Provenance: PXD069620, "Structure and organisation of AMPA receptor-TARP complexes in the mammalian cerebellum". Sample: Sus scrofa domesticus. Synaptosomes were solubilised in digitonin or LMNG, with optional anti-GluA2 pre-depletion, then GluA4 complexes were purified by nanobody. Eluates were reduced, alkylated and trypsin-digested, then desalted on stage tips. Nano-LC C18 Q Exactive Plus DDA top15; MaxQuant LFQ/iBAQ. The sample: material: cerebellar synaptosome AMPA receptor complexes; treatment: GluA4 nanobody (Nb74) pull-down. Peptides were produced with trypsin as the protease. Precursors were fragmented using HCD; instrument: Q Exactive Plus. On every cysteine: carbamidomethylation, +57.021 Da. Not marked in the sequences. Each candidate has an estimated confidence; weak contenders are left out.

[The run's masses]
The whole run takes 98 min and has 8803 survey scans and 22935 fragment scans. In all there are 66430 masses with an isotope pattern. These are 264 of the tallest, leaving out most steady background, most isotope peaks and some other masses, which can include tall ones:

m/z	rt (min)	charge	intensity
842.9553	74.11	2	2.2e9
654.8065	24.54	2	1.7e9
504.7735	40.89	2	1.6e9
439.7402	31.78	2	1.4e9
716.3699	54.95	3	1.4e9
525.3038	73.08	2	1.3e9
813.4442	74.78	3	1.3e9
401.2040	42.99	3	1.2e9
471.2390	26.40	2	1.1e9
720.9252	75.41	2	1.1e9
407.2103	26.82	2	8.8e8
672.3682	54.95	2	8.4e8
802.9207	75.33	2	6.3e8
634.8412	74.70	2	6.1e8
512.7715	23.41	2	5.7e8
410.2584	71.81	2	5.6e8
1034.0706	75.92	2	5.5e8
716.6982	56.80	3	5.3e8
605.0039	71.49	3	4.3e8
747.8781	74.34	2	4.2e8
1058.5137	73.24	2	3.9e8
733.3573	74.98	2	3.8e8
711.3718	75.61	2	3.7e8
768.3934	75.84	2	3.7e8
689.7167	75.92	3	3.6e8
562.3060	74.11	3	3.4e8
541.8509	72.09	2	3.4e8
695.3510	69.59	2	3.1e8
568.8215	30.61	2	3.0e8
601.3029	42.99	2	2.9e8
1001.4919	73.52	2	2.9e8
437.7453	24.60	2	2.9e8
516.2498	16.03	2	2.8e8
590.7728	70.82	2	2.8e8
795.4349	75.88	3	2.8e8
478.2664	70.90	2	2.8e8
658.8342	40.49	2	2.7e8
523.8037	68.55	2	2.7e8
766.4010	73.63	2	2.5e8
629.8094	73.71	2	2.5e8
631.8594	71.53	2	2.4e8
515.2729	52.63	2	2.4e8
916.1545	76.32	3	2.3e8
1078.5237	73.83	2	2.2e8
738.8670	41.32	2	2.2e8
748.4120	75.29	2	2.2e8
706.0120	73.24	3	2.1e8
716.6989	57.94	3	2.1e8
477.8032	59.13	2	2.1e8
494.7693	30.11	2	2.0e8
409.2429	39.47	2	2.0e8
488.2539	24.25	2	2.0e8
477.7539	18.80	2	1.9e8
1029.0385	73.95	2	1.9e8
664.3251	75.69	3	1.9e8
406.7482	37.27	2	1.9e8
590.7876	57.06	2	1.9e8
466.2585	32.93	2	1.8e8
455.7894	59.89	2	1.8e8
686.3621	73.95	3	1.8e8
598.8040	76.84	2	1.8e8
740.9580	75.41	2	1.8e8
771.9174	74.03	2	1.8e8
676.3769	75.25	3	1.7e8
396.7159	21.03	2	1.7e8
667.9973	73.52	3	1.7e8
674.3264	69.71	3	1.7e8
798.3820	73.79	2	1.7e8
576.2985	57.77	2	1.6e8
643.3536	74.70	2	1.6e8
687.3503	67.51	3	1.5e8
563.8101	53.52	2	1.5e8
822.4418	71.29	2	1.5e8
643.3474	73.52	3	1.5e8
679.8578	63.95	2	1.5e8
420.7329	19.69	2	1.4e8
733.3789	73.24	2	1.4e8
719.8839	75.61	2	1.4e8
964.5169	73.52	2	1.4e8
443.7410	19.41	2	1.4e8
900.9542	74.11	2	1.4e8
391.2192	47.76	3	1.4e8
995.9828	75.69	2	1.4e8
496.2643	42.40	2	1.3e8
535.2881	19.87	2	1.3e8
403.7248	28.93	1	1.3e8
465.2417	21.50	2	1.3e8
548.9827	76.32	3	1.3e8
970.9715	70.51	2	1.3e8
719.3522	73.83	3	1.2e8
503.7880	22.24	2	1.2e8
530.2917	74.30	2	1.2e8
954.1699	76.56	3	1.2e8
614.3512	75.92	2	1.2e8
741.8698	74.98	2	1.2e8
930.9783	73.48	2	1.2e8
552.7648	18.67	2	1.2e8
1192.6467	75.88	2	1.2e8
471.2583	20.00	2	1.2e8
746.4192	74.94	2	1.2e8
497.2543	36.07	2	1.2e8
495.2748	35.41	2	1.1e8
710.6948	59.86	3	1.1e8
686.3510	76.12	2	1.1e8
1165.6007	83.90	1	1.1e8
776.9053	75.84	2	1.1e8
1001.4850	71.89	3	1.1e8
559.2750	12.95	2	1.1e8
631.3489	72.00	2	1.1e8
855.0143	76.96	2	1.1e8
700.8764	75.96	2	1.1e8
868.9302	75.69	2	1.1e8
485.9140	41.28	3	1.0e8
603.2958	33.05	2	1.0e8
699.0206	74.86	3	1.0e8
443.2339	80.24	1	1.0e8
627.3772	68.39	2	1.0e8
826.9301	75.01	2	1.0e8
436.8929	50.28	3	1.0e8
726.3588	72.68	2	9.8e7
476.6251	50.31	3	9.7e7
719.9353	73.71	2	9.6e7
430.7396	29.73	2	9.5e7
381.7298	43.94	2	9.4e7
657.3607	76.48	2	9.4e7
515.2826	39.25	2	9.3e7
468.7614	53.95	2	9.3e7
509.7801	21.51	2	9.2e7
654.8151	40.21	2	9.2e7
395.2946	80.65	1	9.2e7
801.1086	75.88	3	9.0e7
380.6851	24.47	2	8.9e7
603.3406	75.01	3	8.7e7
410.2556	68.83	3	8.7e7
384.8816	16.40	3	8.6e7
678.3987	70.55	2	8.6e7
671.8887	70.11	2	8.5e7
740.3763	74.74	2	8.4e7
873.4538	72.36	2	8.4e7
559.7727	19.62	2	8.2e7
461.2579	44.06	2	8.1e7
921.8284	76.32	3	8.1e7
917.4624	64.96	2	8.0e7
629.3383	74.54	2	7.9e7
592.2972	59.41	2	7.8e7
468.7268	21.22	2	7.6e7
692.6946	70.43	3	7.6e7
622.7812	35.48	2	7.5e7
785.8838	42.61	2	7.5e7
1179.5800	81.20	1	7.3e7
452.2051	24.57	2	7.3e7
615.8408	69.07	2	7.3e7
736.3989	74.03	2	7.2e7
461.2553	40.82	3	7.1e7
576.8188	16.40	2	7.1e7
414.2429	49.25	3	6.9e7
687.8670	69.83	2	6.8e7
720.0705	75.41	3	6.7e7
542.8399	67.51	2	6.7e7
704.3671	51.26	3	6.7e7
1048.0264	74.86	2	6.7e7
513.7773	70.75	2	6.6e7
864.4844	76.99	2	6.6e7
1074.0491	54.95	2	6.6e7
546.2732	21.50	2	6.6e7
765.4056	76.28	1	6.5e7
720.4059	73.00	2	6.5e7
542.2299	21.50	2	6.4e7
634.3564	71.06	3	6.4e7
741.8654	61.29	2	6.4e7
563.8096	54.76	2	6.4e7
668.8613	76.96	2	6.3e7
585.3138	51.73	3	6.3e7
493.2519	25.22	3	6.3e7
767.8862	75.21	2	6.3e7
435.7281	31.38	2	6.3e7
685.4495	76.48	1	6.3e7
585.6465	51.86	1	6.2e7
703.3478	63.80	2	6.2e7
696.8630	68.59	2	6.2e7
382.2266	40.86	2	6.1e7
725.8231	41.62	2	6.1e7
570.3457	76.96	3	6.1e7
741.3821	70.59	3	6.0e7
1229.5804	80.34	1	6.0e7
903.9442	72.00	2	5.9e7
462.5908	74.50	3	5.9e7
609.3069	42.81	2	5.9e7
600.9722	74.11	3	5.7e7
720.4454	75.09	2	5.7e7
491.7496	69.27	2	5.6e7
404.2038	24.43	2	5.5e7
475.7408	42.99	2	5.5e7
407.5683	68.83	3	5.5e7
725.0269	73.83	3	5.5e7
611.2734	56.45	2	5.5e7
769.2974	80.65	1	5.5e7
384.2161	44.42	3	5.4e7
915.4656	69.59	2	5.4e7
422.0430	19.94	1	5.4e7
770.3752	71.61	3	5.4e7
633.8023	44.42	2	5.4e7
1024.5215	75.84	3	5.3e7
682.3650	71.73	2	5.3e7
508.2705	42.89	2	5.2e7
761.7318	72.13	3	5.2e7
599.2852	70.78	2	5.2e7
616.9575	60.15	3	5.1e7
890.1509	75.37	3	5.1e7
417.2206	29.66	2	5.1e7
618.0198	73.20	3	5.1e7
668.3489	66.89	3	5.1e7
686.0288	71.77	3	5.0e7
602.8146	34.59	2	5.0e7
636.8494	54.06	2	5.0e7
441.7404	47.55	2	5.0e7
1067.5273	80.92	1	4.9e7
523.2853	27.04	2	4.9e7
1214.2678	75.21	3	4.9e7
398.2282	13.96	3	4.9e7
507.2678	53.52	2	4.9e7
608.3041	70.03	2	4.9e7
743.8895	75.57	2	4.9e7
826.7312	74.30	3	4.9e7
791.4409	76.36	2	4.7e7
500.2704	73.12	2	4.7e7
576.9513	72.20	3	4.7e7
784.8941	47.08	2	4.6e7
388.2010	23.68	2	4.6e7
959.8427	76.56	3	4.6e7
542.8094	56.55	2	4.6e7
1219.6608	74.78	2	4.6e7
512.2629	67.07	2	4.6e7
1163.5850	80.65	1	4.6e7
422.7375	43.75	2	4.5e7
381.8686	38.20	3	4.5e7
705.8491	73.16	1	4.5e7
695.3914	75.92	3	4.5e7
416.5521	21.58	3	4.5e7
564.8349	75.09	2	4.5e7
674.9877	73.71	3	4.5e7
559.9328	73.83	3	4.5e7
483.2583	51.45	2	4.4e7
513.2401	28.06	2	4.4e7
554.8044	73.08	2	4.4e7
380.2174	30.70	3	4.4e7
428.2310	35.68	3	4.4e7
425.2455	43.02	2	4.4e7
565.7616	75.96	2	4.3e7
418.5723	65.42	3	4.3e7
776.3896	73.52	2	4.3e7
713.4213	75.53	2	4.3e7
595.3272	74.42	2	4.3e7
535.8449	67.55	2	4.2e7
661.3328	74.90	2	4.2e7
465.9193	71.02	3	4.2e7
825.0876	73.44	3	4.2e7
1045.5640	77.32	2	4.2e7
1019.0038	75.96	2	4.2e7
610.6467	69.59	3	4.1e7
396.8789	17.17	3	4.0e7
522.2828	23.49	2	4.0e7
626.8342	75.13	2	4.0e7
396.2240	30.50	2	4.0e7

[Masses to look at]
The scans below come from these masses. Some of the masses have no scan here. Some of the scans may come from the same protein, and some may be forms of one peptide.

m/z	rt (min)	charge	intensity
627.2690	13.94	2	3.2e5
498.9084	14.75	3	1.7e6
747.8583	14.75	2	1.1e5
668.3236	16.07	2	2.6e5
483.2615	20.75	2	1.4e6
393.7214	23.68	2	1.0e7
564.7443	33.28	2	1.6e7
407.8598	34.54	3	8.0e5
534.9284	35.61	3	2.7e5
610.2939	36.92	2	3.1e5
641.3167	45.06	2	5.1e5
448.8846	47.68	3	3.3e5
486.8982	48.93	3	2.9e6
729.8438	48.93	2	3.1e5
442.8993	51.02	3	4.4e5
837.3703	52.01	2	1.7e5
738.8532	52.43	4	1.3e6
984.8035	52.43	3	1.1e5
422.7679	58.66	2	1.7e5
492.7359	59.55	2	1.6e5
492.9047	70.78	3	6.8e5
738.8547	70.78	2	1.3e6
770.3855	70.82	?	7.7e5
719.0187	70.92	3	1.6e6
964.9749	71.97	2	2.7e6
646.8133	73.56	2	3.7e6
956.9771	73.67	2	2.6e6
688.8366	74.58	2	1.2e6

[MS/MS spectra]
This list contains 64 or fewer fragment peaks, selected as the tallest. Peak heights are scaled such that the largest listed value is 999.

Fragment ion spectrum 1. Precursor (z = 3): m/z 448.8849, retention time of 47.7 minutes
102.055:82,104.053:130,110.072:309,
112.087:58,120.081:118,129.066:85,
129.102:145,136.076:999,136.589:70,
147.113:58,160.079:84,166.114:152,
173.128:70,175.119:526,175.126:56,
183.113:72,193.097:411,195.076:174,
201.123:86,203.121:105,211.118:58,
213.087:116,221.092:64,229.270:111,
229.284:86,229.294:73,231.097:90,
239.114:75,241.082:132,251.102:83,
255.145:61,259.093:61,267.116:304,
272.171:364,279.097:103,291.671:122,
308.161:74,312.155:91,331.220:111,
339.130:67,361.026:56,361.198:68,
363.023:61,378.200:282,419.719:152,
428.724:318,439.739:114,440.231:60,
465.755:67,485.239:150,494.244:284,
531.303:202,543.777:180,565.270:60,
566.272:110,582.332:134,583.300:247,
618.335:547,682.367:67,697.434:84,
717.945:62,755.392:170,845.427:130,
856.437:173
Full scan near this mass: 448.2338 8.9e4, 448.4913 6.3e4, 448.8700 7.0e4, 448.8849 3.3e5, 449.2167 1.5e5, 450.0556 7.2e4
Best match: EEVMTHSGLWR
Conf.: near certain, 99%
Source protein: Voltage-dependent calcium channel gamma-2 subunit (CACNG2, A0A4X1U4N8)
Explained peaks:
| m/z | ion |
|---|---|
| 175.119 | y1 |
| 361.198 | y2 |
| 531.303 | y4 |
| 618.335 | y5 |
| 755.392 | y6 |
| 378.200 | y6++ |
| 856.437 | y7 |
| 428.724 | y7++ |
| 494.244 | y8++ |
| 543.777 | y9++ |
| 259.093 | b2 |
| 419.719 | y7-H2O++ |
| 485.239 | y8-H2O++ |
| 241.082 | b2-H2O |
| 102.055 | a1 |
| 231.097 | a2 |
| 104.053 | immonium M |
| 110.072 | immonium H |
| 112.087 | immonium R-NH3 |

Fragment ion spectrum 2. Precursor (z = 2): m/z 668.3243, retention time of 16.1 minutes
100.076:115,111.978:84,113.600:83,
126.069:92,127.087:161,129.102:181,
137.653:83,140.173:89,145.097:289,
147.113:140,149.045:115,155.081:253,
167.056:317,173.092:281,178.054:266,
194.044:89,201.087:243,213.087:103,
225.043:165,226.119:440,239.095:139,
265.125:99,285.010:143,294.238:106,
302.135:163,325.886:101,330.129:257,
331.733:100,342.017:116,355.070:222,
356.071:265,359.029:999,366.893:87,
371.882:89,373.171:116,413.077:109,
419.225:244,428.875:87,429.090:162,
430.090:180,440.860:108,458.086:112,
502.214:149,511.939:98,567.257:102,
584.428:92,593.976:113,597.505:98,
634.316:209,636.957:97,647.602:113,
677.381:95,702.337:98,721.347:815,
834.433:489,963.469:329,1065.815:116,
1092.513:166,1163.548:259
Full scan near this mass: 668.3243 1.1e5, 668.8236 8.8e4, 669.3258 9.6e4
Best match: ATAEEISSQTGNK
Conf.: near certain, 99%
Source protein: 2,4-dienoyl-CoA reductase [(3E)-enoyl-CoA-producing], mitochondrial (DECR1, A0A4X1UDE2)
Explained peaks:
| m/z | ion |
|---|---|
| 147.113 | y1 |
| 419.225 | y4 |
| 634.316 | y6 |
| 721.347 | y7 |
| 834.433 | y8 |
| 963.469 | y9 |
| 1092.513 | y10 |
| 1163.548 | y11 |
| 173.092 | b2 |
| 373.171 | b4 |
| 502.214 | b5 |
| 702.337 | b7 |
| 129.102 | y1-H2O |
| 155.081 | b2-H2O |
| 226.119 | b3-H2O |
| 145.097 | a2 |
| 302.135 | int TAE |
| 330.129 | int AEE |

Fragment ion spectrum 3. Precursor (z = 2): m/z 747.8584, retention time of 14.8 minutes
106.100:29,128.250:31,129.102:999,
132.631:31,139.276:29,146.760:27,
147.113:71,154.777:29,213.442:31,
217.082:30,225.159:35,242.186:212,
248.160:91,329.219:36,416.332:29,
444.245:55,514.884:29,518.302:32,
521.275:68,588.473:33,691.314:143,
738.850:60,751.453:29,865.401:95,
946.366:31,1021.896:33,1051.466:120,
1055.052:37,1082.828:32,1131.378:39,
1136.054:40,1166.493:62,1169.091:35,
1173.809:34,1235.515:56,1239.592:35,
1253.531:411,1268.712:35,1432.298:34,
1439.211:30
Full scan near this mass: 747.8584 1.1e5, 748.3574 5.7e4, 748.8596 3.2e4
Best match: LKSDGESQECITK
Conf.: near certain, 99%
Source protein: LanC-like protein 2 (LANCL2, A0A4X1U886)
Explained peaks:
| m/z | ion |
|---|---|
| 147.113 | y1 |
| 248.160 | y2 |
| 521.275 | y4 |
| 865.401 | y7 |
| 1051.466 | y9 |
| 1166.493 | y10 |
| 1253.531 | y11 |
| 691.314 | y12++ |
| 242.186 | b2 |
| 329.219 | b3 |
| 444.245 | b4 |
| 129.102 | y1-H2O |
| 1235.515 | y11-H2O |
| 225.159 | b2-NH3 |
| 738.850 | prec-H2O++ |
| 217.082 | int ES |

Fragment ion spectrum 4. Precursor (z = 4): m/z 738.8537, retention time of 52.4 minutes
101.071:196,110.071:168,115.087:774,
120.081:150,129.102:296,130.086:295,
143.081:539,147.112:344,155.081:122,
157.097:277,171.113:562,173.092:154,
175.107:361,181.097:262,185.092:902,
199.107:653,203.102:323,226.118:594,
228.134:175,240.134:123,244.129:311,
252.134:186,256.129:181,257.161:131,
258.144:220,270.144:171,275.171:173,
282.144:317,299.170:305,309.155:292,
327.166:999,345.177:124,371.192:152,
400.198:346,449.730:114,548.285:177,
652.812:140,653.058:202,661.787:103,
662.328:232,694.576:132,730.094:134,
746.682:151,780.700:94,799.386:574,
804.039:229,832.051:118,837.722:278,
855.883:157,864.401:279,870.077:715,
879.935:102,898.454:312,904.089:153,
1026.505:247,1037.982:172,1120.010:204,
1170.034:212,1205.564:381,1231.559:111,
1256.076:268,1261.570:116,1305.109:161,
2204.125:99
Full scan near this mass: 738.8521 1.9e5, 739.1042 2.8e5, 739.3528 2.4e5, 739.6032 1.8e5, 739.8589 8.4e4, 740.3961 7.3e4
Best match: AATTPTATYNSDRDNSFLQVHNCIQK
Conf.: near certain, 99%
Source protein: Voltage-dependent calcium channel gamma-2 subunit (CACNG2, A0A4X1U4N8)
Explained peaks:
| m/z | ion |
|---|---|
| 147.112 | y1 |
| 275.171 | y2 |
| 548.285 | y4 |
| 662.328 | y5 |
| 799.386 | y6 |
| 400.198 | y6++ |
| 898.454 | y7 |
| 449.730 | y7++ |
| 1026.505 | y8 |
| 879.935 | y14++ |
| 1037.982 | y17++ |
| 746.682 | y18+++ |
| 1170.034 | y19++ |
| 1205.564 | y20++ |
| 804.039 | y20+++ |
| 1256.076 | y21++ |
| 837.722 | y21+++ |
| 870.077 | y22+++ |
| 143.081 | b2 |
| 244.129 | b3 |
| 345.177 | b4 |
| 129.102 | y1-H2O |
| 130.086 | y1-NH3 |
| 257.161 | y2-H2O |
| 258.144 | y2-NH3 |
| 226.118 | b3-H2O |
| 327.166 | b4-H2O |
| 115.087 | a2 |
| 155.081 | int AT-H2O |
| 171.113 | int TP-CO |
| 173.092 | int AT |
| 175.107 | int TT-CO |
| 181.097 | int TP-H2O |
| 185.092 | int TT-H2O |
| 199.107 | int TP |
| 203.102 | int TT |
| 228.134 | int QV |
| 252.134 | int PTA-H2O |
| 270.144 | int PTA |
| 371.192 | int ATTP |
| 101.071 | immonium Q |
| 110.071 | immonium H |
| 120.081 | immonium F |

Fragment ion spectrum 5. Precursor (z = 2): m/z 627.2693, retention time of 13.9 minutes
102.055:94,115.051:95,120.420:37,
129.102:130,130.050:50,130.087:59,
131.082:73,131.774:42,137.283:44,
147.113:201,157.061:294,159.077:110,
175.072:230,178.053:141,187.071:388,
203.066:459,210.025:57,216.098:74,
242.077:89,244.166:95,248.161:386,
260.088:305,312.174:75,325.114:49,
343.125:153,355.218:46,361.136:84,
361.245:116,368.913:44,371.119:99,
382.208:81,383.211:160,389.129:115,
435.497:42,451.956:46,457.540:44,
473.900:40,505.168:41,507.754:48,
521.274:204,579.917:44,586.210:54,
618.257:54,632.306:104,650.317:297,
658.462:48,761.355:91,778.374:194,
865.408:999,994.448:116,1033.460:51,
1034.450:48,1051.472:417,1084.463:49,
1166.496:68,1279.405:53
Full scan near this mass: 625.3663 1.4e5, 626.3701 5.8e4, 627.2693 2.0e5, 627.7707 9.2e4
Compared with scan 3, the neutral mass is about 241.18 Da lighter. The peaks in common include scan 3's y1, y2, y4, y7, y9 and y10. Moved by the same mass: that scan's b4 to 203.066 (b2 here).
Best match: SDGESQECITK
Conf.: near certain, 99%
Source protein: LanC-like protein 2 (LANCL2, A0A4X1U886)
Explained peaks:
| m/z | ion |
|---|---|
| 147.113 | y1 |
| 248.161 | y2 |
| 361.245 | y3 |
| 521.274 | y4 |
| 650.317 | y5 |
| 778.374 | y6 |
| 865.408 | y7 |
| 994.448 | y8 |
| 1051.472 | y9 |
| 1166.496 | y10 |
| 203.066 | b2 |
| 260.088 | b3 |
| 389.129 | b4 |
| 129.102 | y1-H2O |
| 130.087 | y1-NH3 |
| 632.306 | y5-H2O |
| 761.355 | y6-NH3 |
| 1033.460 | y9-H2O |
| 1034.450 | y9-NH3 |
| 242.077 | b3-H2O |
| 371.119 | b4-H2O |
| 586.210 | b6-H2O |
| 175.072 | a2 |
| 361.136 | a4 |
| 159.077 | int GE-CO |
| 187.071 | int GE |
| 216.098 | int SQ |
| 505.168 | int SQEC |
| 102.055 | immonium E |

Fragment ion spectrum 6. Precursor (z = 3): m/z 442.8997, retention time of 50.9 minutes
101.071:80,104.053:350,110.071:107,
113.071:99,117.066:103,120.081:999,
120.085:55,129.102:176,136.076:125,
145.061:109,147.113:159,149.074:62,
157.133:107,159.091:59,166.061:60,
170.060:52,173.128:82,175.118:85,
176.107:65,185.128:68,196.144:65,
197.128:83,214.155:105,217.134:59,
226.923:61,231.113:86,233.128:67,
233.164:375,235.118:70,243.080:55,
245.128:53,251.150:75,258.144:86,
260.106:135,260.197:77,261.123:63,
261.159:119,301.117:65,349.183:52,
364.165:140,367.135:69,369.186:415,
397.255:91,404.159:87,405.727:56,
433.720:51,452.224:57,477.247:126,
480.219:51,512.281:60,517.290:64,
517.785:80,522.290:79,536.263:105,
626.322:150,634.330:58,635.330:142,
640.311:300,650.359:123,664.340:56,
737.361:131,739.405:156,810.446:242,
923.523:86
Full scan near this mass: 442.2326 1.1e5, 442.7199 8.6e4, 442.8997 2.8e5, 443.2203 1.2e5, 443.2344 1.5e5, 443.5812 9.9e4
Best match: SGMQIALNDHLK
Conf.: near certain, 99%
Source protein: Endothelin receptor type B (EDNRB, P35463)
Explained peaks:
| m/z | ion |
|---|---|
| 147.113 | y1 |
| 260.197 | y2 |
| 397.255 | y3 |
| 512.281 | y4 |
| 626.322 | y5 |
| 739.405 | y6 |
| 810.446 | y7 |
| 405.727 | y7++ |
| 923.523 | y8 |
| 145.061 | b2 |
| 404.159 | b4 |
| 129.102 | y1-H2O |
| 517.290 | y9-H2O++ |
| 517.785 | y9-NH3++ |
| 117.066 | a2 |
| 367.135 | int NDH |
| 480.219 | int LNDH |
| 101.071 | immonium Q |
| 104.053 | immonium M |
| 110.071 | immonium H |

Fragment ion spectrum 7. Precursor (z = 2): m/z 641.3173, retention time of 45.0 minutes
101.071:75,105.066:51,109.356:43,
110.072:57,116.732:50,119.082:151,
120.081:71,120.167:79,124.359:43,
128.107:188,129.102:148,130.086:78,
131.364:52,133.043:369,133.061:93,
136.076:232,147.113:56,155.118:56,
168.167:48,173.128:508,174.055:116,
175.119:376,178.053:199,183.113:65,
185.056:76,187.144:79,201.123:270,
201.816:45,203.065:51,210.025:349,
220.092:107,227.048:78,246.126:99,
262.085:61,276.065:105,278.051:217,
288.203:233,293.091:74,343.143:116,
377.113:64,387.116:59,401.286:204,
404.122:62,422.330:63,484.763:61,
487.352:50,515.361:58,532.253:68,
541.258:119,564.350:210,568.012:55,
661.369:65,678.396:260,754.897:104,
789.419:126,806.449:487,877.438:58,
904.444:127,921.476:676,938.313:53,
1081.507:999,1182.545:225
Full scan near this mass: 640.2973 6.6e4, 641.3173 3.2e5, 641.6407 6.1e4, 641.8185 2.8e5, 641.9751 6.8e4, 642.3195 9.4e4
Best match: VTCDQNYLLR
Conf.: near certain, 99%
Source protein: LanC-like protein 2 (LANCL2, A0A4X1U886)
Explained peaks:
| m/z | ion |
|---|---|
| 175.119 | y1 |
| 288.203 | y2 |
| 401.286 | y3 |
| 564.350 | y4 |
| 678.396 | y5 |
| 806.449 | y6 |
| 921.476 | y7 |
| 1081.507 | y8 |
| 541.258 | y8++ |
| 1182.545 | y9 |
| 201.123 | b2 |
| 661.369 | y5-NH3 |
| 789.419 | y6-NH3 |
| 904.444 | y7-NH3 |
| 532.253 | y8-H2O++ |
| 183.113 | b2-H2O |
| 343.143 | b3-H2O |
| 173.128 | a2 |
| 262.085 | int TC |
| 276.065 | int CD |
| 377.113 | int TCD |
| 404.122 | int CDQ |
| 101.071 | immonium Q |
| 133.043 | immonium C(cam) |
| 136.076 | immonium Y |

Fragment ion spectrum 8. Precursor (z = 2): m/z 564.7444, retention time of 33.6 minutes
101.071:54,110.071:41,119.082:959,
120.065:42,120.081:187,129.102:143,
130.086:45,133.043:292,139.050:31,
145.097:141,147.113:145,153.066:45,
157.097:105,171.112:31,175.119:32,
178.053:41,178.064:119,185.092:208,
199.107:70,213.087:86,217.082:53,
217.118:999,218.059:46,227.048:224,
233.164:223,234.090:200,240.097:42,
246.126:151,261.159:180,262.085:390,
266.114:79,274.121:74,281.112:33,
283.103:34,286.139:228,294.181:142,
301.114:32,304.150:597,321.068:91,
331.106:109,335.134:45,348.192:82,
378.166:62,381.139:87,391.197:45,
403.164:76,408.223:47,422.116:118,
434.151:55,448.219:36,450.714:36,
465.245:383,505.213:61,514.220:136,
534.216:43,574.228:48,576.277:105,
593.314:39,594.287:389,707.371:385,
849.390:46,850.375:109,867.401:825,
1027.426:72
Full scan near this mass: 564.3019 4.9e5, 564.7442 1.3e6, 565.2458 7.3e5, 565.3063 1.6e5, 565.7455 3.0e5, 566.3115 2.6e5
Best match: TCCLEGNFK
Conf.: near certain, 99%
Source protein: Voltage-dependent calcium channel gamma-2 subunit (CACNG2, A0A4X1U4N8)
Explained peaks:
| m/z | ion |
|---|---|
| 147.113 | y1 |
| 294.181 | y2 |
| 408.223 | y3 |
| 465.245 | y4 |
| 594.287 | y5 |
| 707.371 | y6 |
| 867.401 | y7 |
| 1027.426 | y8 |
| 514.220 | y8++ |
| 262.085 | b2 |
| 422.116 | b3 |
| 129.102 | y1-H2O |
| 130.086 | y1-NH3 |
| 391.197 | y3-NH3 |
| 448.219 | y4-NH3 |
| 576.277 | y5-H2O |
| 849.390 | y7-H2O |
| 850.375 | y7-NH3 |
| 505.213 | y8-H2O++ |
| 234.090 | a2 |
| 283.103 | int EGN-H2O |
| 301.114 | int EGN |
| 403.164 | int CLE |
| 434.151 | int CCL |
| 120.081 | immonium F |
| 133.043 | immonium C(cam) |

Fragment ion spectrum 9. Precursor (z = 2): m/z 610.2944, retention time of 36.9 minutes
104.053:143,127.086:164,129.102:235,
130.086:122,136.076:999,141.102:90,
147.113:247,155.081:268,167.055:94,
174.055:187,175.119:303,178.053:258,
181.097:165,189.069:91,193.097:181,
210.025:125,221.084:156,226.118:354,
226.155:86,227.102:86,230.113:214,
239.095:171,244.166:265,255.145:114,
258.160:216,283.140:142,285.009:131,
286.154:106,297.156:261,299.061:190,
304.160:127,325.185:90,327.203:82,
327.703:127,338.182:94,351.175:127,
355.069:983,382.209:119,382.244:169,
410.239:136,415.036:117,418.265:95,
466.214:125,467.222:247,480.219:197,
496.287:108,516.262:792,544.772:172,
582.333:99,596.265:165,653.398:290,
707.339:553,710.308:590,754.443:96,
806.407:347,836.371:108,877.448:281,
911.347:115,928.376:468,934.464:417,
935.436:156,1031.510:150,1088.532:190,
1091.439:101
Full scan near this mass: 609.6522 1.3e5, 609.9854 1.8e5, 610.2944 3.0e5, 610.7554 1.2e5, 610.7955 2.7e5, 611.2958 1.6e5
Best match: MGPGAVCESAIK
Conf.: near certain, 99%
Source protein: LanC-like protein 2 (LANCL2, A0A4X1U886)
Explained peaks:
| m/z | ion |
|---|---|
| 147.113 | y1 |
| 418.265 | y4 |
| 707.339 | y6 |
| 806.407 | y7 |
| 877.448 | y8 |
| 934.464 | y9 |
| 1031.510 | y10 |
| 516.262 | y10++ |
| 1088.532 | y11 |
| 544.772 | y11++ |
| 189.069 | b2 |
| 129.102 | y1-H2O |
| 130.086 | y1-NH3 |
| 226.118 | int PGA |
| 283.140 | int GPGA |
| 325.185 | int PGAV |
| 104.053 | immonium M |

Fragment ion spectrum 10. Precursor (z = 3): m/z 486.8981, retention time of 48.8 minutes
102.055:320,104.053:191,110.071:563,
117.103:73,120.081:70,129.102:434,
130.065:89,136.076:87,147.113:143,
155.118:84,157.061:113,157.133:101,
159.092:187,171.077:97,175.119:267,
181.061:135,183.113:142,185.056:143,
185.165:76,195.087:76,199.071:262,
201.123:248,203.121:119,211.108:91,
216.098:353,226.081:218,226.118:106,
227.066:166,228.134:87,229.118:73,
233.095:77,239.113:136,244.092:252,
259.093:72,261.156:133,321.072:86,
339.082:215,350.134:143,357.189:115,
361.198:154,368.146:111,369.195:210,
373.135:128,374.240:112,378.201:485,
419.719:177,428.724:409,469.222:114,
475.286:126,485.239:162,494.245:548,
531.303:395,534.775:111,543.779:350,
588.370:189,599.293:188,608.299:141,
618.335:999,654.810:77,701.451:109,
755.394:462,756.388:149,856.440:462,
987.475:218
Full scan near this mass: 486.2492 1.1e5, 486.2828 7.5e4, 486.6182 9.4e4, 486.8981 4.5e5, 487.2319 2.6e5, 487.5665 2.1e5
Compared with scan 1, this peptide measures about 114.04 Da heavier. The peaks in common include scan 1's y4, y5, y6, y6++, y7, y7++, y8++ and y9++. Moved by the same mass: scan 1's b2 to 373.135 (b3 here).
Best match: NEEVMTHSGLWR
Conf.: near certain, 99%
Source protein: Voltage-dependent calcium channel gamma-2 subunit (CACNG2, A0A4X1U4N8)
Explained peaks:
| m/z | ion |
|---|---|
| 175.119 | y1 |
| 361.198 | y2 |
| 531.303 | y4 |
| 618.335 | y5 |
| 755.394 | y6 |
| 378.201 | y6++ |
| 856.440 | y7 |
| 428.724 | y7++ |
| 987.475 | y8 |
| 494.245 | y8++ |
| 543.779 | y9++ |
| 608.299 | y10++ |
| 244.092 | b2 |
| 373.135 | b3 |
| 369.195 | y6-H2O++ |
| 419.719 | y7-H2O++ |
| 485.239 | y8-H2O++ |
| 534.775 | y9-H2O++ |
| 599.293 | y10-H2O++ |
| 226.081 | b2-H2O |
| 227.066 | b2-NH3 |
| 216.098 | a2 |
| 201.123 | int EV-CO |
| 211.108 | int EV-H2O |
| 229.118 | int EV |
| 233.095 | int MT |
| 239.113 | int TH |
| 259.093 | int EE |
| 357.189 | int GLW |
| 469.222 | int VMTH |
| 102.055 | immonium E |
| 104.053 | immonium M |
| 110.071 | immonium H |
| 159.092 | immonium W |

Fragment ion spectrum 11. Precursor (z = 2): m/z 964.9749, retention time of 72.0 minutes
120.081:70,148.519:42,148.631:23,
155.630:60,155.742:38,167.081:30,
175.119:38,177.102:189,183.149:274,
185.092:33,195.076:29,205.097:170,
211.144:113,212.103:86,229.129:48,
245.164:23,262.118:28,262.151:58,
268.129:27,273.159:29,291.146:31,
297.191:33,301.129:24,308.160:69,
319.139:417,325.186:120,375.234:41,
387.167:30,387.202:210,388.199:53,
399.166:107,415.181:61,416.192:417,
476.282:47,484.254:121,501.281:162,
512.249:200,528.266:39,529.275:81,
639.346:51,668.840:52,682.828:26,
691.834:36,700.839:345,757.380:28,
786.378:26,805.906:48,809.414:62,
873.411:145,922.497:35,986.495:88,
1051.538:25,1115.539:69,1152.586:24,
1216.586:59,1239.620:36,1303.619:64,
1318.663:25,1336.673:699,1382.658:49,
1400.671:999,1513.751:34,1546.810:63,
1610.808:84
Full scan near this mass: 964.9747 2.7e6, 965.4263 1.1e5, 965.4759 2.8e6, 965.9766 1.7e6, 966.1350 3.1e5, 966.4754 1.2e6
Best match: GFNPLPSTEISM(+15.99)YTLSR
Conf.: near certain, 99%
Source protein: Voltage-dependent calcium channel gamma-2 subunit (CACNG2, A0A4X1U4N8)
Explained peaks:
| m/z | ion |
|---|---|
| 175.119 | y1 |
| 262.151 | y2 |
| 375.234 | y3 |
| 476.282 | y4 |
| 639.346 | y5 |
| 786.378 | y6 |
| 873.411 | y7 |
| 986.495 | y8 |
| 1115.539 | y9 |
| 1216.586 | y10 |
| 1303.619 | y11 |
| 1400.671 | y12 |
| 700.839 | y12++ |
| 1513.751 | y13 |
| 757.380 | y13++ |
| 1610.808 | y14 |
| 805.906 | y14++ |
| 205.097 | b2 |
| 319.139 | b3 |
| 416.192 | b4 |
| 529.275 | b5 |
| 809.414 | y7-CH4SO |
| 922.497 | y8-CH4SO |
| 1051.538 | y9-CH4SO |
| 1152.586 | y10-CH4SO |
| 1239.620 | y11-CH4SO |
| 1336.673 | y12-CH4SO |
| 1382.658 | y12-H2O |
| 668.840 | y12-CH4SO++ |
| 691.834 | y12-H2O++ |
| 1546.810 | y14-CH4SO |
| 301.129 | b3-H2O |
| 399.166 | b4-NH3 |
| 512.249 | b5-NH3 |
| 177.102 | a2 |
| 291.146 | a3 |
| 388.199 | a4 |
| 501.281 | a5 |
| 167.081 | int PS-H2O |
| 183.149 | int PL-CO |
| 185.092 | int PS |
| 211.144 | int PL |
| 212.103 | int NP |
| 262.118 | int FN |
| 325.186 | int NPL |
| 415.181 | int PSTE |
| 528.266 | int PSTEI |
| 120.081 | immonium F |

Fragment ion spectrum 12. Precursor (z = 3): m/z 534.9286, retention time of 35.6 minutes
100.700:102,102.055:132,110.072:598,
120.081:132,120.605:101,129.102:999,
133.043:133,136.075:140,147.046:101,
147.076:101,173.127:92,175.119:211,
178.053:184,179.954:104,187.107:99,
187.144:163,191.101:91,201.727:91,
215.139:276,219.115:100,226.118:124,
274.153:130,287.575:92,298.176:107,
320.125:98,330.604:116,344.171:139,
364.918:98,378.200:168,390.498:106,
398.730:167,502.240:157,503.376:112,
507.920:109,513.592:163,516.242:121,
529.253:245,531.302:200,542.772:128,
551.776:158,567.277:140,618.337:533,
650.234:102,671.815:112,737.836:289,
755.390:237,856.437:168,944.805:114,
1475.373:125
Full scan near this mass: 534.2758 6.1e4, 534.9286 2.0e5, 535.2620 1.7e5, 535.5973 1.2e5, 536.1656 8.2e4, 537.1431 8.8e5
Relative to scan 10, the neutral mass is about 144.09 Da heavier. Shared peaks include scan 10's y1, y4, y5, y6, y6++ and y7.
Best match: KNEEVM(+15.99)THSGLWR
Conf.: near certain, 99%
Source protein: Voltage-dependent calcium channel gamma-2 subunit (CACNG2, A0A4X1U4N8)
Explained peaks:
| m/z | ion |
|---|---|
| 175.119 | y1 |
| 531.302 | y4 |
| 618.337 | y5 |
| 755.390 | y6 |
| 378.200 | y6++ |
| 856.437 | y7 |
| 502.240 | y8++ |
| 551.776 | y9++ |
| 737.836 | y12++ |
| 344.171 | y2-NH3 |
| 542.772 | y9-H2O++ |
| 671.815 | y11-H2O++ |
| 226.118 | b2-NH3 |
| 513.592 | prec-CH4SO+++ |
| 529.253 | prec-NH3+++ |
| 102.055 | immonium E |
| 110.072 | immonium H |

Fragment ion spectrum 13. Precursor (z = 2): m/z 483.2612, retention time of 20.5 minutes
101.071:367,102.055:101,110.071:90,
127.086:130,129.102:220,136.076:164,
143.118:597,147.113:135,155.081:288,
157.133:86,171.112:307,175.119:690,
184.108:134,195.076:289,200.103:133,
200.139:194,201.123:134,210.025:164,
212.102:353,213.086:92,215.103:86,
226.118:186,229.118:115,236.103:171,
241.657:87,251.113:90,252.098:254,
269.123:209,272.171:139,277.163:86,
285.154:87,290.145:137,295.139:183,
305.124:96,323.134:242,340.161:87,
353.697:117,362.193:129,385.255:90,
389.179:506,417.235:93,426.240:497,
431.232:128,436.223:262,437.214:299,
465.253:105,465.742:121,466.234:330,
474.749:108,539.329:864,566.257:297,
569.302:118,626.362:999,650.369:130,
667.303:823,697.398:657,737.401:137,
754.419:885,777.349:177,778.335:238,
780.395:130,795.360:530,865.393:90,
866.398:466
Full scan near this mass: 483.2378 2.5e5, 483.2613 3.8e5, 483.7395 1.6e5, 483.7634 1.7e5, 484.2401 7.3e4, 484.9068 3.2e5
Best match: NPGASGPPLR
Conf.: near certain, 99%
Source protein: Syntaxin-12 (A0A4X1U3K0)
Explained peaks:
| m/z | ion |
|---|---|
| 175.119 | y1 |
| 385.255 | y3 |
| 539.329 | y5 |
| 626.362 | y6 |
| 697.398 | y7 |
| 754.419 | y8 |
| 426.240 | y9++ |
| 212.102 | b2 |
| 269.123 | b3 |
| 340.161 | b4 |
| 417.235 | y9-H2O++ |
| 195.076 | b2-NH3 |
| 251.113 | b3-H2O |
| 252.098 | b3-NH3 |
| 323.134 | b4-NH3 |
| 184.108 | a2 |
| 474.749 | prec-NH3++ |
| 127.086 | int PG-CO |
| 155.081 | int PG |
| 226.118 | int PGA |
Likely co-fragmented peptide: VAQTEFDR, charge 2, m/z 483.24; its peaks: b2 171.112, y2 290.145, y3 437.214, y4 566.257, y5 667.303, y6 795.360, y7 866.398

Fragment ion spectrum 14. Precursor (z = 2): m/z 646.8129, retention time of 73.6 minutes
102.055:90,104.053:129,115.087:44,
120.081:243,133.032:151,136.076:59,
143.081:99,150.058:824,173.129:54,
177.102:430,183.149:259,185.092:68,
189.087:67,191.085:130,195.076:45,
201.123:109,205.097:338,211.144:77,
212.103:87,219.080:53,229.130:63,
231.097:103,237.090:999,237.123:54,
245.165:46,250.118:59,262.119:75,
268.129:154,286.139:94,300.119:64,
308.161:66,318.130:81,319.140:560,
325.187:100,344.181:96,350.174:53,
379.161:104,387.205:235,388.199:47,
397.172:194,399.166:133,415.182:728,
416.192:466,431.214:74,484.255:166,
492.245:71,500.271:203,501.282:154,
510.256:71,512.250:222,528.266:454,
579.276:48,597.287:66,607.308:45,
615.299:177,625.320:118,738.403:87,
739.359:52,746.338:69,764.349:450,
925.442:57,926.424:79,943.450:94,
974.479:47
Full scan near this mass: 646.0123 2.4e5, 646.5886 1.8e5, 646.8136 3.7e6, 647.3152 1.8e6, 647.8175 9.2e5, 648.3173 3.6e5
Compared with scan 11, the neutral mass is about 636.32 Da lighter. The peaks in common include that scan's b2, b3 and b4. Shifted by that mass: scan 11's y6 to 150.058 (y1 here), y7 to 237.090 (y2 here), y8 to 350.174 (y3 here), y12 to 764.349 (y7 here), y14 to 974.479 (y9 here).
Best match: GFNPLPSTEISM
Conf.: near certain, 99%
Source protein: Voltage-dependent calcium channel gamma-2 subunit (CACNG2, A0A4X1U4N8)
Explained peaks:
| m/z | ion |
|---|---|
| 150.058 | y1 |
| 237.090 | y2 |
| 350.174 | y3 |
| 764.349 | y7 |
| 974.479 | y9 |
| 205.097 | b2 |
| 319.140 | b3 |
| 416.192 | b4 |
| 943.450 | b9 |
| 219.080 | y2-H2O |
| 746.338 | y7-H2O |
| 399.166 | b4-NH3 |
| 512.250 | b5-NH3 |
| 925.442 | b9-H2O |
| 926.424 | b9-NH3 |
| 177.102 | a2 |
| 388.199 | a4 |
| 173.129 | int IS-CO |
| 183.149 | int PL-CO |
| 185.092 | int PS |
| 189.087 | int ST |
| 201.123 | int IS |
| 211.144 | int PL |
| 212.103 | int NP |
| 231.097 | int TE |
| 262.119 | int FN |
| 268.129 | int PST-H2O |
| 286.139 | int PST |
| 300.119 | int STE-H2O |
| 318.130 | int STE |
| 325.187 | int NPL |
| 344.181 | int TEI |
| 415.182 | int PSTE |
| 431.214 | int STEI |
| 528.266 | int PSTEI |
| 615.299 | int PSTEIS |
| 625.320 | int PLPSTE |
| 102.055 | immonium E |
| 104.053 | immonium M |
| 120.081 | immonium F |

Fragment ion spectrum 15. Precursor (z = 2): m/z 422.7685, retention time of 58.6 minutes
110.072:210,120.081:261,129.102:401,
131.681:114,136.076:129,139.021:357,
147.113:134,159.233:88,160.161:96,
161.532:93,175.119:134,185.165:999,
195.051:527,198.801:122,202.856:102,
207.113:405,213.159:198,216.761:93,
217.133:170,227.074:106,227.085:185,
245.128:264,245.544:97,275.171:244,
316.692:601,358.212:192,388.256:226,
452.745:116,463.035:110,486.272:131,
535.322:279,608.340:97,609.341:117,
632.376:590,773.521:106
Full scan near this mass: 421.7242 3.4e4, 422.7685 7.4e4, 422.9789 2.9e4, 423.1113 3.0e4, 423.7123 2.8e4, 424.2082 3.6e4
Best match: LVPFIQK
Conf.: very likely, 90%
Lower-ranked matches: LVPFLQK - long shot, 5%
The I/L forms fit the peaks equally well.
Source protein: Endothelin receptor type B (EDNRB, P35463)
Explained peaks (best match):
| m/z | ion |
|---|---|
| 147.113 | y1 |
| 275.171 | y2 |
| 388.256 | y3 |
| 535.322 | y4 |
| 632.376 | y5 |
| 316.692 | y5++ |
| 213.159 | b2 |
| 129.102 | y1-H2O |
| 185.165 | a2 |
| 217.133 | int PF-CO |
| 245.128 | int PF |
| 358.212 | int PFI |
| 486.272 | int PFIQ |
| 120.081 | immonium F |

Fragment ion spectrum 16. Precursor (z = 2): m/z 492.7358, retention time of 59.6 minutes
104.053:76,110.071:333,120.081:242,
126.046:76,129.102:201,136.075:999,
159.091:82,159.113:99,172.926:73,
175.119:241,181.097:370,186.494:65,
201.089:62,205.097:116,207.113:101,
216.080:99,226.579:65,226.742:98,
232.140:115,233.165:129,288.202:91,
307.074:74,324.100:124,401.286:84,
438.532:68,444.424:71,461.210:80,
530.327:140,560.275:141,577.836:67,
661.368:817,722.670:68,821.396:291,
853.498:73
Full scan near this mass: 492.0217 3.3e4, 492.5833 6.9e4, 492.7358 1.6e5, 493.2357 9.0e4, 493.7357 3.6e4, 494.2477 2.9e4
Best match: YCMELLR
Conf.: near certain, 99%
Source protein: NADH dehydrogenase (ubiquinone) complex I, assembly factor 6 (A0A4X1U0B8)
Explained peaks:
| m/z | ion |
|---|---|
| 175.119 | y1 |
| 288.202 | y2 |
| 401.286 | y3 |
| 530.327 | y4 |
| 661.368 | y5 |
| 821.396 | y6 |
| 324.100 | b2 |
| 104.053 | immonium M |
| 136.075 | immonium Y |

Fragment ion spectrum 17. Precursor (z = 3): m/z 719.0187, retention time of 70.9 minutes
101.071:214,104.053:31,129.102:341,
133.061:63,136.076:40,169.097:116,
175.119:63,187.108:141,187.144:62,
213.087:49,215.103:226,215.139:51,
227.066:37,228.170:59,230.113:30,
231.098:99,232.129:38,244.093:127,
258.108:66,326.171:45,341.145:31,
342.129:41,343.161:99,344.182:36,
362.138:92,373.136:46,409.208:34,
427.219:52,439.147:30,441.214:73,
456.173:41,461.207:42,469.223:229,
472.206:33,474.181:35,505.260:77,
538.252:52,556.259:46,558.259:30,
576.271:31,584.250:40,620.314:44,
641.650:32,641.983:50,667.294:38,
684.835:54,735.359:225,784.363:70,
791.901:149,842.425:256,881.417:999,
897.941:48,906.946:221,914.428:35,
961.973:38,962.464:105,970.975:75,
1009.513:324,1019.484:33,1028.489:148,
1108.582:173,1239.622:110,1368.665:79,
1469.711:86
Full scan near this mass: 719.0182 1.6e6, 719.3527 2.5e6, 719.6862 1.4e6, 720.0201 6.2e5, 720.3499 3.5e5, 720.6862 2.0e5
Best match: VDQETLTEMVKPSIDYMR
Conf.: near certain, 99%
Source protein: LanC-like protein 2 (LANCL2, A0A4X1U886)
Explained peaks:
| m/z | ion |
|---|---|
| 175.119 | y1 |
| 469.223 | y3 |
| 584.250 | y4 |
| 784.363 | y6 |
| 881.417 | y7 |
| 441.214 | y7++ |
| 1009.513 | y8 |
| 505.260 | y8++ |
| 1108.582 | y9 |
| 1239.622 | y10 |
| 620.314 | y10++ |
| 1368.665 | y11 |
| 684.835 | y11++ |
| 1469.711 | y12 |
| 735.359 | y12++ |
| 791.901 | y13++ |
| 842.425 | y14++ |
| 906.946 | y15++ |
| 970.975 | y16++ |
| 1028.489 | y17++ |
| 215.103 | b2 |
| 343.161 | b3 |
| 472.206 | b4 |
| 897.941 | y15-H2O++ |
| 961.973 | y16-H2O++ |
| 962.464 | y16-NH3++ |
| 1019.484 | y17-H2O++ |
| 187.108 | a2 |
| 187.144 | int TL-CO |
| 213.087 | int ET-H2O |
| 215.139 | int TL |
| 228.170 | int VK |
| 230.113 | int QE-CO |
| 231.098 | int ET |
| 244.093 | int DQ |
| 258.108 | int QE |
| 326.171 | int ETL-H2O |
| 344.182 | int ETL |
| 362.138 | int TEM |
| 373.136 | int DQE |
| 461.207 | int TEMV |
| 474.181 | int DQET |
| 576.271 | int PSIDY |
| 101.071 | immonium Q |
| 104.053 | immonium M |
| 136.076 | immonium Y |

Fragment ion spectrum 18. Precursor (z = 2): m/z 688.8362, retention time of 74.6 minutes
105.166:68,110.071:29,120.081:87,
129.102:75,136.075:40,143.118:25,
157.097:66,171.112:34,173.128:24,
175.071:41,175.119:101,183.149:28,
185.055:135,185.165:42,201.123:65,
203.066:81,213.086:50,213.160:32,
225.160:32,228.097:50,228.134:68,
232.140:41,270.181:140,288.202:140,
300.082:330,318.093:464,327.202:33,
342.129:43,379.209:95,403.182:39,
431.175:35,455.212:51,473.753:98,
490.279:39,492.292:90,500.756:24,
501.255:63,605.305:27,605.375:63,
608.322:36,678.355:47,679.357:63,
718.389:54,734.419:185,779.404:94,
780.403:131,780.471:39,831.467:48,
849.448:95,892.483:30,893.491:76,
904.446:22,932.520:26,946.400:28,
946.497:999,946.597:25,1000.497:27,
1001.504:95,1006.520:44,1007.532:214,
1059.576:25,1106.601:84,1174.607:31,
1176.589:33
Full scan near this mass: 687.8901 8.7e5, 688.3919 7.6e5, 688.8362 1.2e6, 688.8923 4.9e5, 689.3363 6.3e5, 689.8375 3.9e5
Best match: DSDLPDELLFGR
Conf.: near certain, 99%
Source protein: LanC-like protein 2 (LANCL2, A0A4X1U886)
Explained peaks:
| m/z | ion |
|---|---|
| 175.119 | y1 |
| 232.140 | y2 |
| 379.209 | y3 |
| 492.292 | y4 |
| 605.375 | y5 |
| 734.419 | y6 |
| 849.448 | y7 |
| 946.497 | y8 |
| 473.753 | y8++ |
| 1059.576 | y9 |
| 1174.607 | y10 |
| 203.066 | b2 |
| 318.093 | b3 |
| 431.175 | b4 |
| 185.055 | b2-H2O |
| 300.082 | b3-H2O |
| 175.071 | a2 |
| 403.182 | a4 |
| 213.086 | int PD |
| 342.129 | int PDE |
| 455.212 | int LPDE |
| 120.081 | immonium F |

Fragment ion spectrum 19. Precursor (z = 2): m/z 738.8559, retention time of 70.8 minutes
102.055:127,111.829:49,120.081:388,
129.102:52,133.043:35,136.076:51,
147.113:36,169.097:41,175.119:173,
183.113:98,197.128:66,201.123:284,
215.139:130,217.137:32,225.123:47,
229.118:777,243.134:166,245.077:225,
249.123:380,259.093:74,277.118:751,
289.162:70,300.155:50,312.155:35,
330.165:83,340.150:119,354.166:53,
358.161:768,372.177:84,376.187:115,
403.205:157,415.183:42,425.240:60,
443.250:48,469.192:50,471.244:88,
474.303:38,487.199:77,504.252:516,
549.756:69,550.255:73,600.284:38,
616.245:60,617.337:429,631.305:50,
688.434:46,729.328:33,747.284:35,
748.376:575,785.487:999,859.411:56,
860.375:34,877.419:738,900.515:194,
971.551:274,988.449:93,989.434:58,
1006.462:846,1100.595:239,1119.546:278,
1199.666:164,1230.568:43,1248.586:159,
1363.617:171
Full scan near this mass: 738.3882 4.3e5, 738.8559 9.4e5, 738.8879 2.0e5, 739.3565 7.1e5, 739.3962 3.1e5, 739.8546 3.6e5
Best match: IDELEEMLTNNR
Conf.: near certain, 99%
Source protein: NADH dehydrogenase [ubiquinone] iron-sulfur protein 2, mitochondrial (A0A480XQH6)
Explained peaks:
| m/z | ion |
|---|---|
| 175.119 | y1 |
| 289.162 | y2 |
| 403.205 | y3 |
| 504.252 | y4 |
| 617.337 | y5 |
| 748.376 | y6 |
| 877.419 | y7 |
| 1006.462 | y8 |
| 1119.546 | y9 |
| 1248.586 | y10 |
| 1363.617 | y11 |
| 229.118 | b2 |
| 358.161 | b3 |
| 471.244 | b4 |
| 600.284 | b5 |
| 729.328 | b6 |
| 860.375 | b7 |
| 859.411 | y7-H2O |
| 988.449 | y8-H2O |
| 989.434 | y8-NH3 |
| 1230.568 | y10-H2O |
| 340.150 | b3-H2O |
| 201.123 | a2 |
| 330.165 | a3 |
| 443.250 | a4 |
| 197.128 | int LT-H2O |
| 215.139 | int LT |
| 225.123 | int EL-H2O |
| 243.134 | int EL |
| 245.077 | int DE |
| 259.093 | int EE |
| 354.166 | int ELE-H2O |
| 372.177 | int ELE |
| 487.199 | int DELE |
| 102.055 | immonium E |

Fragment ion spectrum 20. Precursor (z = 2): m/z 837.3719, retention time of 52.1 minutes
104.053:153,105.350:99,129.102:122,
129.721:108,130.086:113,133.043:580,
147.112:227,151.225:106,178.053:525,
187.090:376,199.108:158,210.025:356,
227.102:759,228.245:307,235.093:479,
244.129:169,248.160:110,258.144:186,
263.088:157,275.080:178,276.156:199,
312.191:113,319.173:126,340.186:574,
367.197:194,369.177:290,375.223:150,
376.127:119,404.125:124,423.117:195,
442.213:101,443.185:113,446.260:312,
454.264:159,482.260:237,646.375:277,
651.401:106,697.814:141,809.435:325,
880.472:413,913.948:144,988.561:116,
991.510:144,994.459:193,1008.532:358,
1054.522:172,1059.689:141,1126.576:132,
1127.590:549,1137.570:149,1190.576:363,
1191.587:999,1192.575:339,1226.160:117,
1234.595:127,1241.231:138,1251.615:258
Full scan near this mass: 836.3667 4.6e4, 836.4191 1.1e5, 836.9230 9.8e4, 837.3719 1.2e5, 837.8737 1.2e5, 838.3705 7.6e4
Best match: MMCNEQAYSLAVEK
Conf.: near certain, 99%
Source protein: NADH dehydrogenase [ubiquinone] iron-sulfur protein 2, mitochondrial (A0A480XQH6)
Explained peaks:
| m/z | ion |
|---|---|
| 147.112 | y1 |
| 276.156 | y2 |
| 375.223 | y3 |
| 446.260 | y4 |
| 646.375 | y6 |
| 809.435 | y7 |
| 880.472 | y8 |
| 1008.532 | y9 |
| 1137.570 | y10 |
| 1251.615 | y11 |
| 263.088 | b2 |
| 423.117 | b3 |
| 129.102 | y1-H2O |
| 130.086 | y1-NH3 |
| 258.144 | y2-H2O |
| 991.510 | y9-NH3 |
| 1234.595 | y11-NH3 |
| 697.814 | y12-NH3++ |
| 235.093 | a2 |
| 404.125 | int CNE |
| 443.185 | int NEQA |
| 104.053 | immonium M |
| 133.043 | immonium C(cam) |

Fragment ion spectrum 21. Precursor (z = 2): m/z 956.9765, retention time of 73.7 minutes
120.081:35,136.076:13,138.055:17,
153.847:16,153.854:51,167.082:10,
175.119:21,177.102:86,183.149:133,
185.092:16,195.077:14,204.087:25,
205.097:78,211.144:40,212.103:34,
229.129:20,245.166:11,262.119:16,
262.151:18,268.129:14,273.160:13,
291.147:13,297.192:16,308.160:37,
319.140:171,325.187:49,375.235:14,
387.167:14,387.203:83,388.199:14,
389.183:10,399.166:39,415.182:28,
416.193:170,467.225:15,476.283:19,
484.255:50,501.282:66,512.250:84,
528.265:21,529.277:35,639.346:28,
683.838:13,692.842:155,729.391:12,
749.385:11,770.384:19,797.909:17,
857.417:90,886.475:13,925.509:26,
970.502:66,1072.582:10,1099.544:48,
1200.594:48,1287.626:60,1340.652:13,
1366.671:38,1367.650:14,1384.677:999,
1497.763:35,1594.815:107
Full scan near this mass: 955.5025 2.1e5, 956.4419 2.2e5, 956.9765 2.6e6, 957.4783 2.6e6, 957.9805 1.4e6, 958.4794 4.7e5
Compared with scan 11, the neutral mass is about 16.00 Da lighter. Shared peaks include scan 11's b3, b4, b5, y1, y2, y3, y4 and y5. Moved by the same mass: scan 11's y6 to 770.384, y7 to 857.417, y8 to 970.502, y9 to 1099.544, y10 to 1200.594.
Best match: GFNPLPSTEISMYTLSR
Conf.: near certain, 99%
Source protein: Voltage-dependent calcium channel gamma-2 subunit (CACNG2, A0A4X1U4N8)
Explained peaks:
| m/z | ion |
|---|---|
| 175.119 | y1 |
| 262.151 | y2 |
| 375.235 | y3 |
| 476.283 | y4 |
| 639.346 | y5 |
| 770.384 | y6 |
| 857.417 | y7 |
| 970.502 | y8 |
| 1099.544 | y9 |
| 1200.594 | y10 |
| 1287.626 | y11 |
| 1384.677 | y12 |
| 692.842 | y12++ |
| 1497.763 | y13 |
| 749.385 | y13++ |
| 1594.815 | y14 |
| 797.909 | y14++ |
| 205.097 | b2 |
| 319.140 | b3 |
| 416.193 | b4 |
| 529.277 | b5 |
| 1366.671 | y12-H2O |
| 1367.650 | y12-NH3 |
| 683.838 | y12-H2O++ |
| 399.166 | b4-NH3 |
| 512.250 | b5-NH3 |
| 177.102 | a2 |
| 291.147 | a3 |
| 388.199 | a4 |
| 501.282 | a5 |
| 167.082 | int PS-H2O |
| 183.149 | int PL-CO |
| 185.092 | int PS |
| 211.144 | int PL |
| 212.103 | int NP |
| 262.119 | int FN |
| 325.187 | int NPL |
| 415.182 | int PSTE |
| 528.265 | int PSTEI |
| 120.081 | immonium F |
| 136.076 | immonium Y |

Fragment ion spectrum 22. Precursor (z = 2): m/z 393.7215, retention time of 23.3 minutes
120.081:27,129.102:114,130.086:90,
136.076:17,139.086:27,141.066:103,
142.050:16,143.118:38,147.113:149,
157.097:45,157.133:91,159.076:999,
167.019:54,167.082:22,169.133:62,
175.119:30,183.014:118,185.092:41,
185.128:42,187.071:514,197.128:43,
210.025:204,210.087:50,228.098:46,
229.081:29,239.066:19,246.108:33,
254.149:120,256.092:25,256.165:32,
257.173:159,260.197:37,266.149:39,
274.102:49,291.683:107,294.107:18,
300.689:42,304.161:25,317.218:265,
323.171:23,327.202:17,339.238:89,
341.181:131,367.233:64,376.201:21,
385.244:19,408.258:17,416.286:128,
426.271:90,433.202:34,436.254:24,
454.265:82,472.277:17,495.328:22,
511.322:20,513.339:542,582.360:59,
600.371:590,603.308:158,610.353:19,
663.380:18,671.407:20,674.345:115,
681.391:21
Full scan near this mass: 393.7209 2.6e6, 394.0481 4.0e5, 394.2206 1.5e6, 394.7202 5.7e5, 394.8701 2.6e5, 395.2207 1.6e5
Best match: DASPVGIK
Conf.: near certain, 99%
Source protein: Voltage-dependent calcium channel gamma-2 subunit (CACNG2, A0A4X1U4N8)
Explained peaks:
| m/z | ion |
|---|---|
| 147.113 | y1 |
| 260.197 | y2 |
| 317.218 | y3 |
| 416.286 | y4 |
| 513.339 | y5 |
| 257.173 | y5++ |
| 600.371 | y6 |
| 300.689 | y6++ |
| 671.407 | y7 |
| 187.071 | b2 |
| 274.102 | b3 |
| 129.102 | y1-H2O |
| 130.086 | y1-NH3 |
| 582.360 | y6-H2O |
| 291.683 | y6-H2O++ |
| 327.202 | y7-H2O++ |
| 256.092 | b3-H2O |
| 159.076 | a2 |
| 246.108 | a3 |
| 157.097 | int VG |
| 167.082 | int SP-H2O |
| 169.133 | int PV-CO |
| 185.092 | int SP |
| 197.128 | int PV |
| 254.149 | int PVG |
| 341.181 | int SPVG |
| 367.233 | int PVGI |

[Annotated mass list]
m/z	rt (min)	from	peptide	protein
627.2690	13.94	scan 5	SDGESQECITK	LANCL2
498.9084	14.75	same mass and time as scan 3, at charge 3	LKSDGESQECITK	LANCL2
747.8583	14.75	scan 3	LKSDGESQECITK	LANCL2
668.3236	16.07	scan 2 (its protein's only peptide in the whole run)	ATAEEISSQTGNK	DECR1 (rests on one peptide)
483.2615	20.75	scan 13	NPGASGPPLR	Syntaxin-12 (A0A4X1U3K0)
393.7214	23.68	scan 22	DASPVGIK	CACNG2
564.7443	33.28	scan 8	TCCLEGNFK	CACNG2
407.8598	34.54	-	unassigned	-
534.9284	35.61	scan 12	KNEEVM(+15.99)THSGLWR	CACNG2
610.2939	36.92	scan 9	MGPGAVCESAIK	LANCL2
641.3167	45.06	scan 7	VTCDQNYLLR	LANCL2
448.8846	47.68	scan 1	EEVMTHSGLWR	CACNG2
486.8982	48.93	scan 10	NEEVMTHSGLWR	CACNG2
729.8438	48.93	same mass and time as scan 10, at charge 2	NEEVMTHSGLWR	CACNG2
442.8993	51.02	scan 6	SGMQIALNDHLK	EDNRB
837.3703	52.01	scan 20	MMCNEQAYSLAVEK	NADH dehydrogenase [ubiquinone] iron-sulfur protein 2, mitochondrial (A0A480XQH6)
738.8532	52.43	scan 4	AATTPTATYNSDRDNSFLQVHNCIQK	CACNG2
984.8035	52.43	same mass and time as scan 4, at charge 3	AATTPTATYNSDRDNSFLQVHNCIQK	CACNG2
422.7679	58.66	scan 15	LVPFIQK	EDNRB
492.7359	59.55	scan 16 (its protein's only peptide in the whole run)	YCMELLR	NADH dehydrogenase (ubiquinone) complex I, assembly factor 6 (A0A4X1U0B8) (rests on one peptide)
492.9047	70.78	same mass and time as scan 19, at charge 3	IDELEEMLTNNR	NADH dehydrogenase [ubiquinone] iron-sulfur protein 2, mitochondrial (A0A480XQH6)
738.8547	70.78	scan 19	IDELEEMLTNNR	NADH dehydrogenase [ubiquinone] iron-sulfur protein 2, mitochondrial (A0A480XQH6)
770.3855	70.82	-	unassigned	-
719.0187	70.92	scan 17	VDQETLTEMVKPSIDYMR	LANCL2
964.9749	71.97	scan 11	GFNPLPSTEISM(+15.99)YTLSR	CACNG2
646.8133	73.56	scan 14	GFNPLPSTEISM	CACNG2
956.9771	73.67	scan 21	GFNPLPSTEISMYTLSR	CACNG2
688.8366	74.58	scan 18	DSDLPDELLFGR	LANCL2

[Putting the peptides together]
- Scans 1, 4, 8, 10, 11, 12, 14, 21 and 22: 8 peptides of Voltage-dependent calcium channel gamma-2 subunit (CACNG2, A0A4X1U4N8). These scans cover residues 53-74, 251-275 and 280-305 of its 323 residues.
- Scans 3, 5, 7, 9, 17 and 18: 6 peptides of LanC-like protein 2 (LANCL2, A0A4X1U886). These scans cover residues 114-123, 160-172, 184-195, 209-220 and 275-292 of its 510 residues.
- Scans 6 and 15: 2 peptides of Endothelin receptor type B (EDNRB, P35463). These scans cover residues 177-183 and 306-317 of its 443 residues.
- Scans 19 and 20: 2 peptides of NADH dehydrogenase [ubiquinone] iron-sulfur protein 2, mitochondrial (A0A480XQH6). These scans cover residues 199-212 and 310-321 of its 518 residues.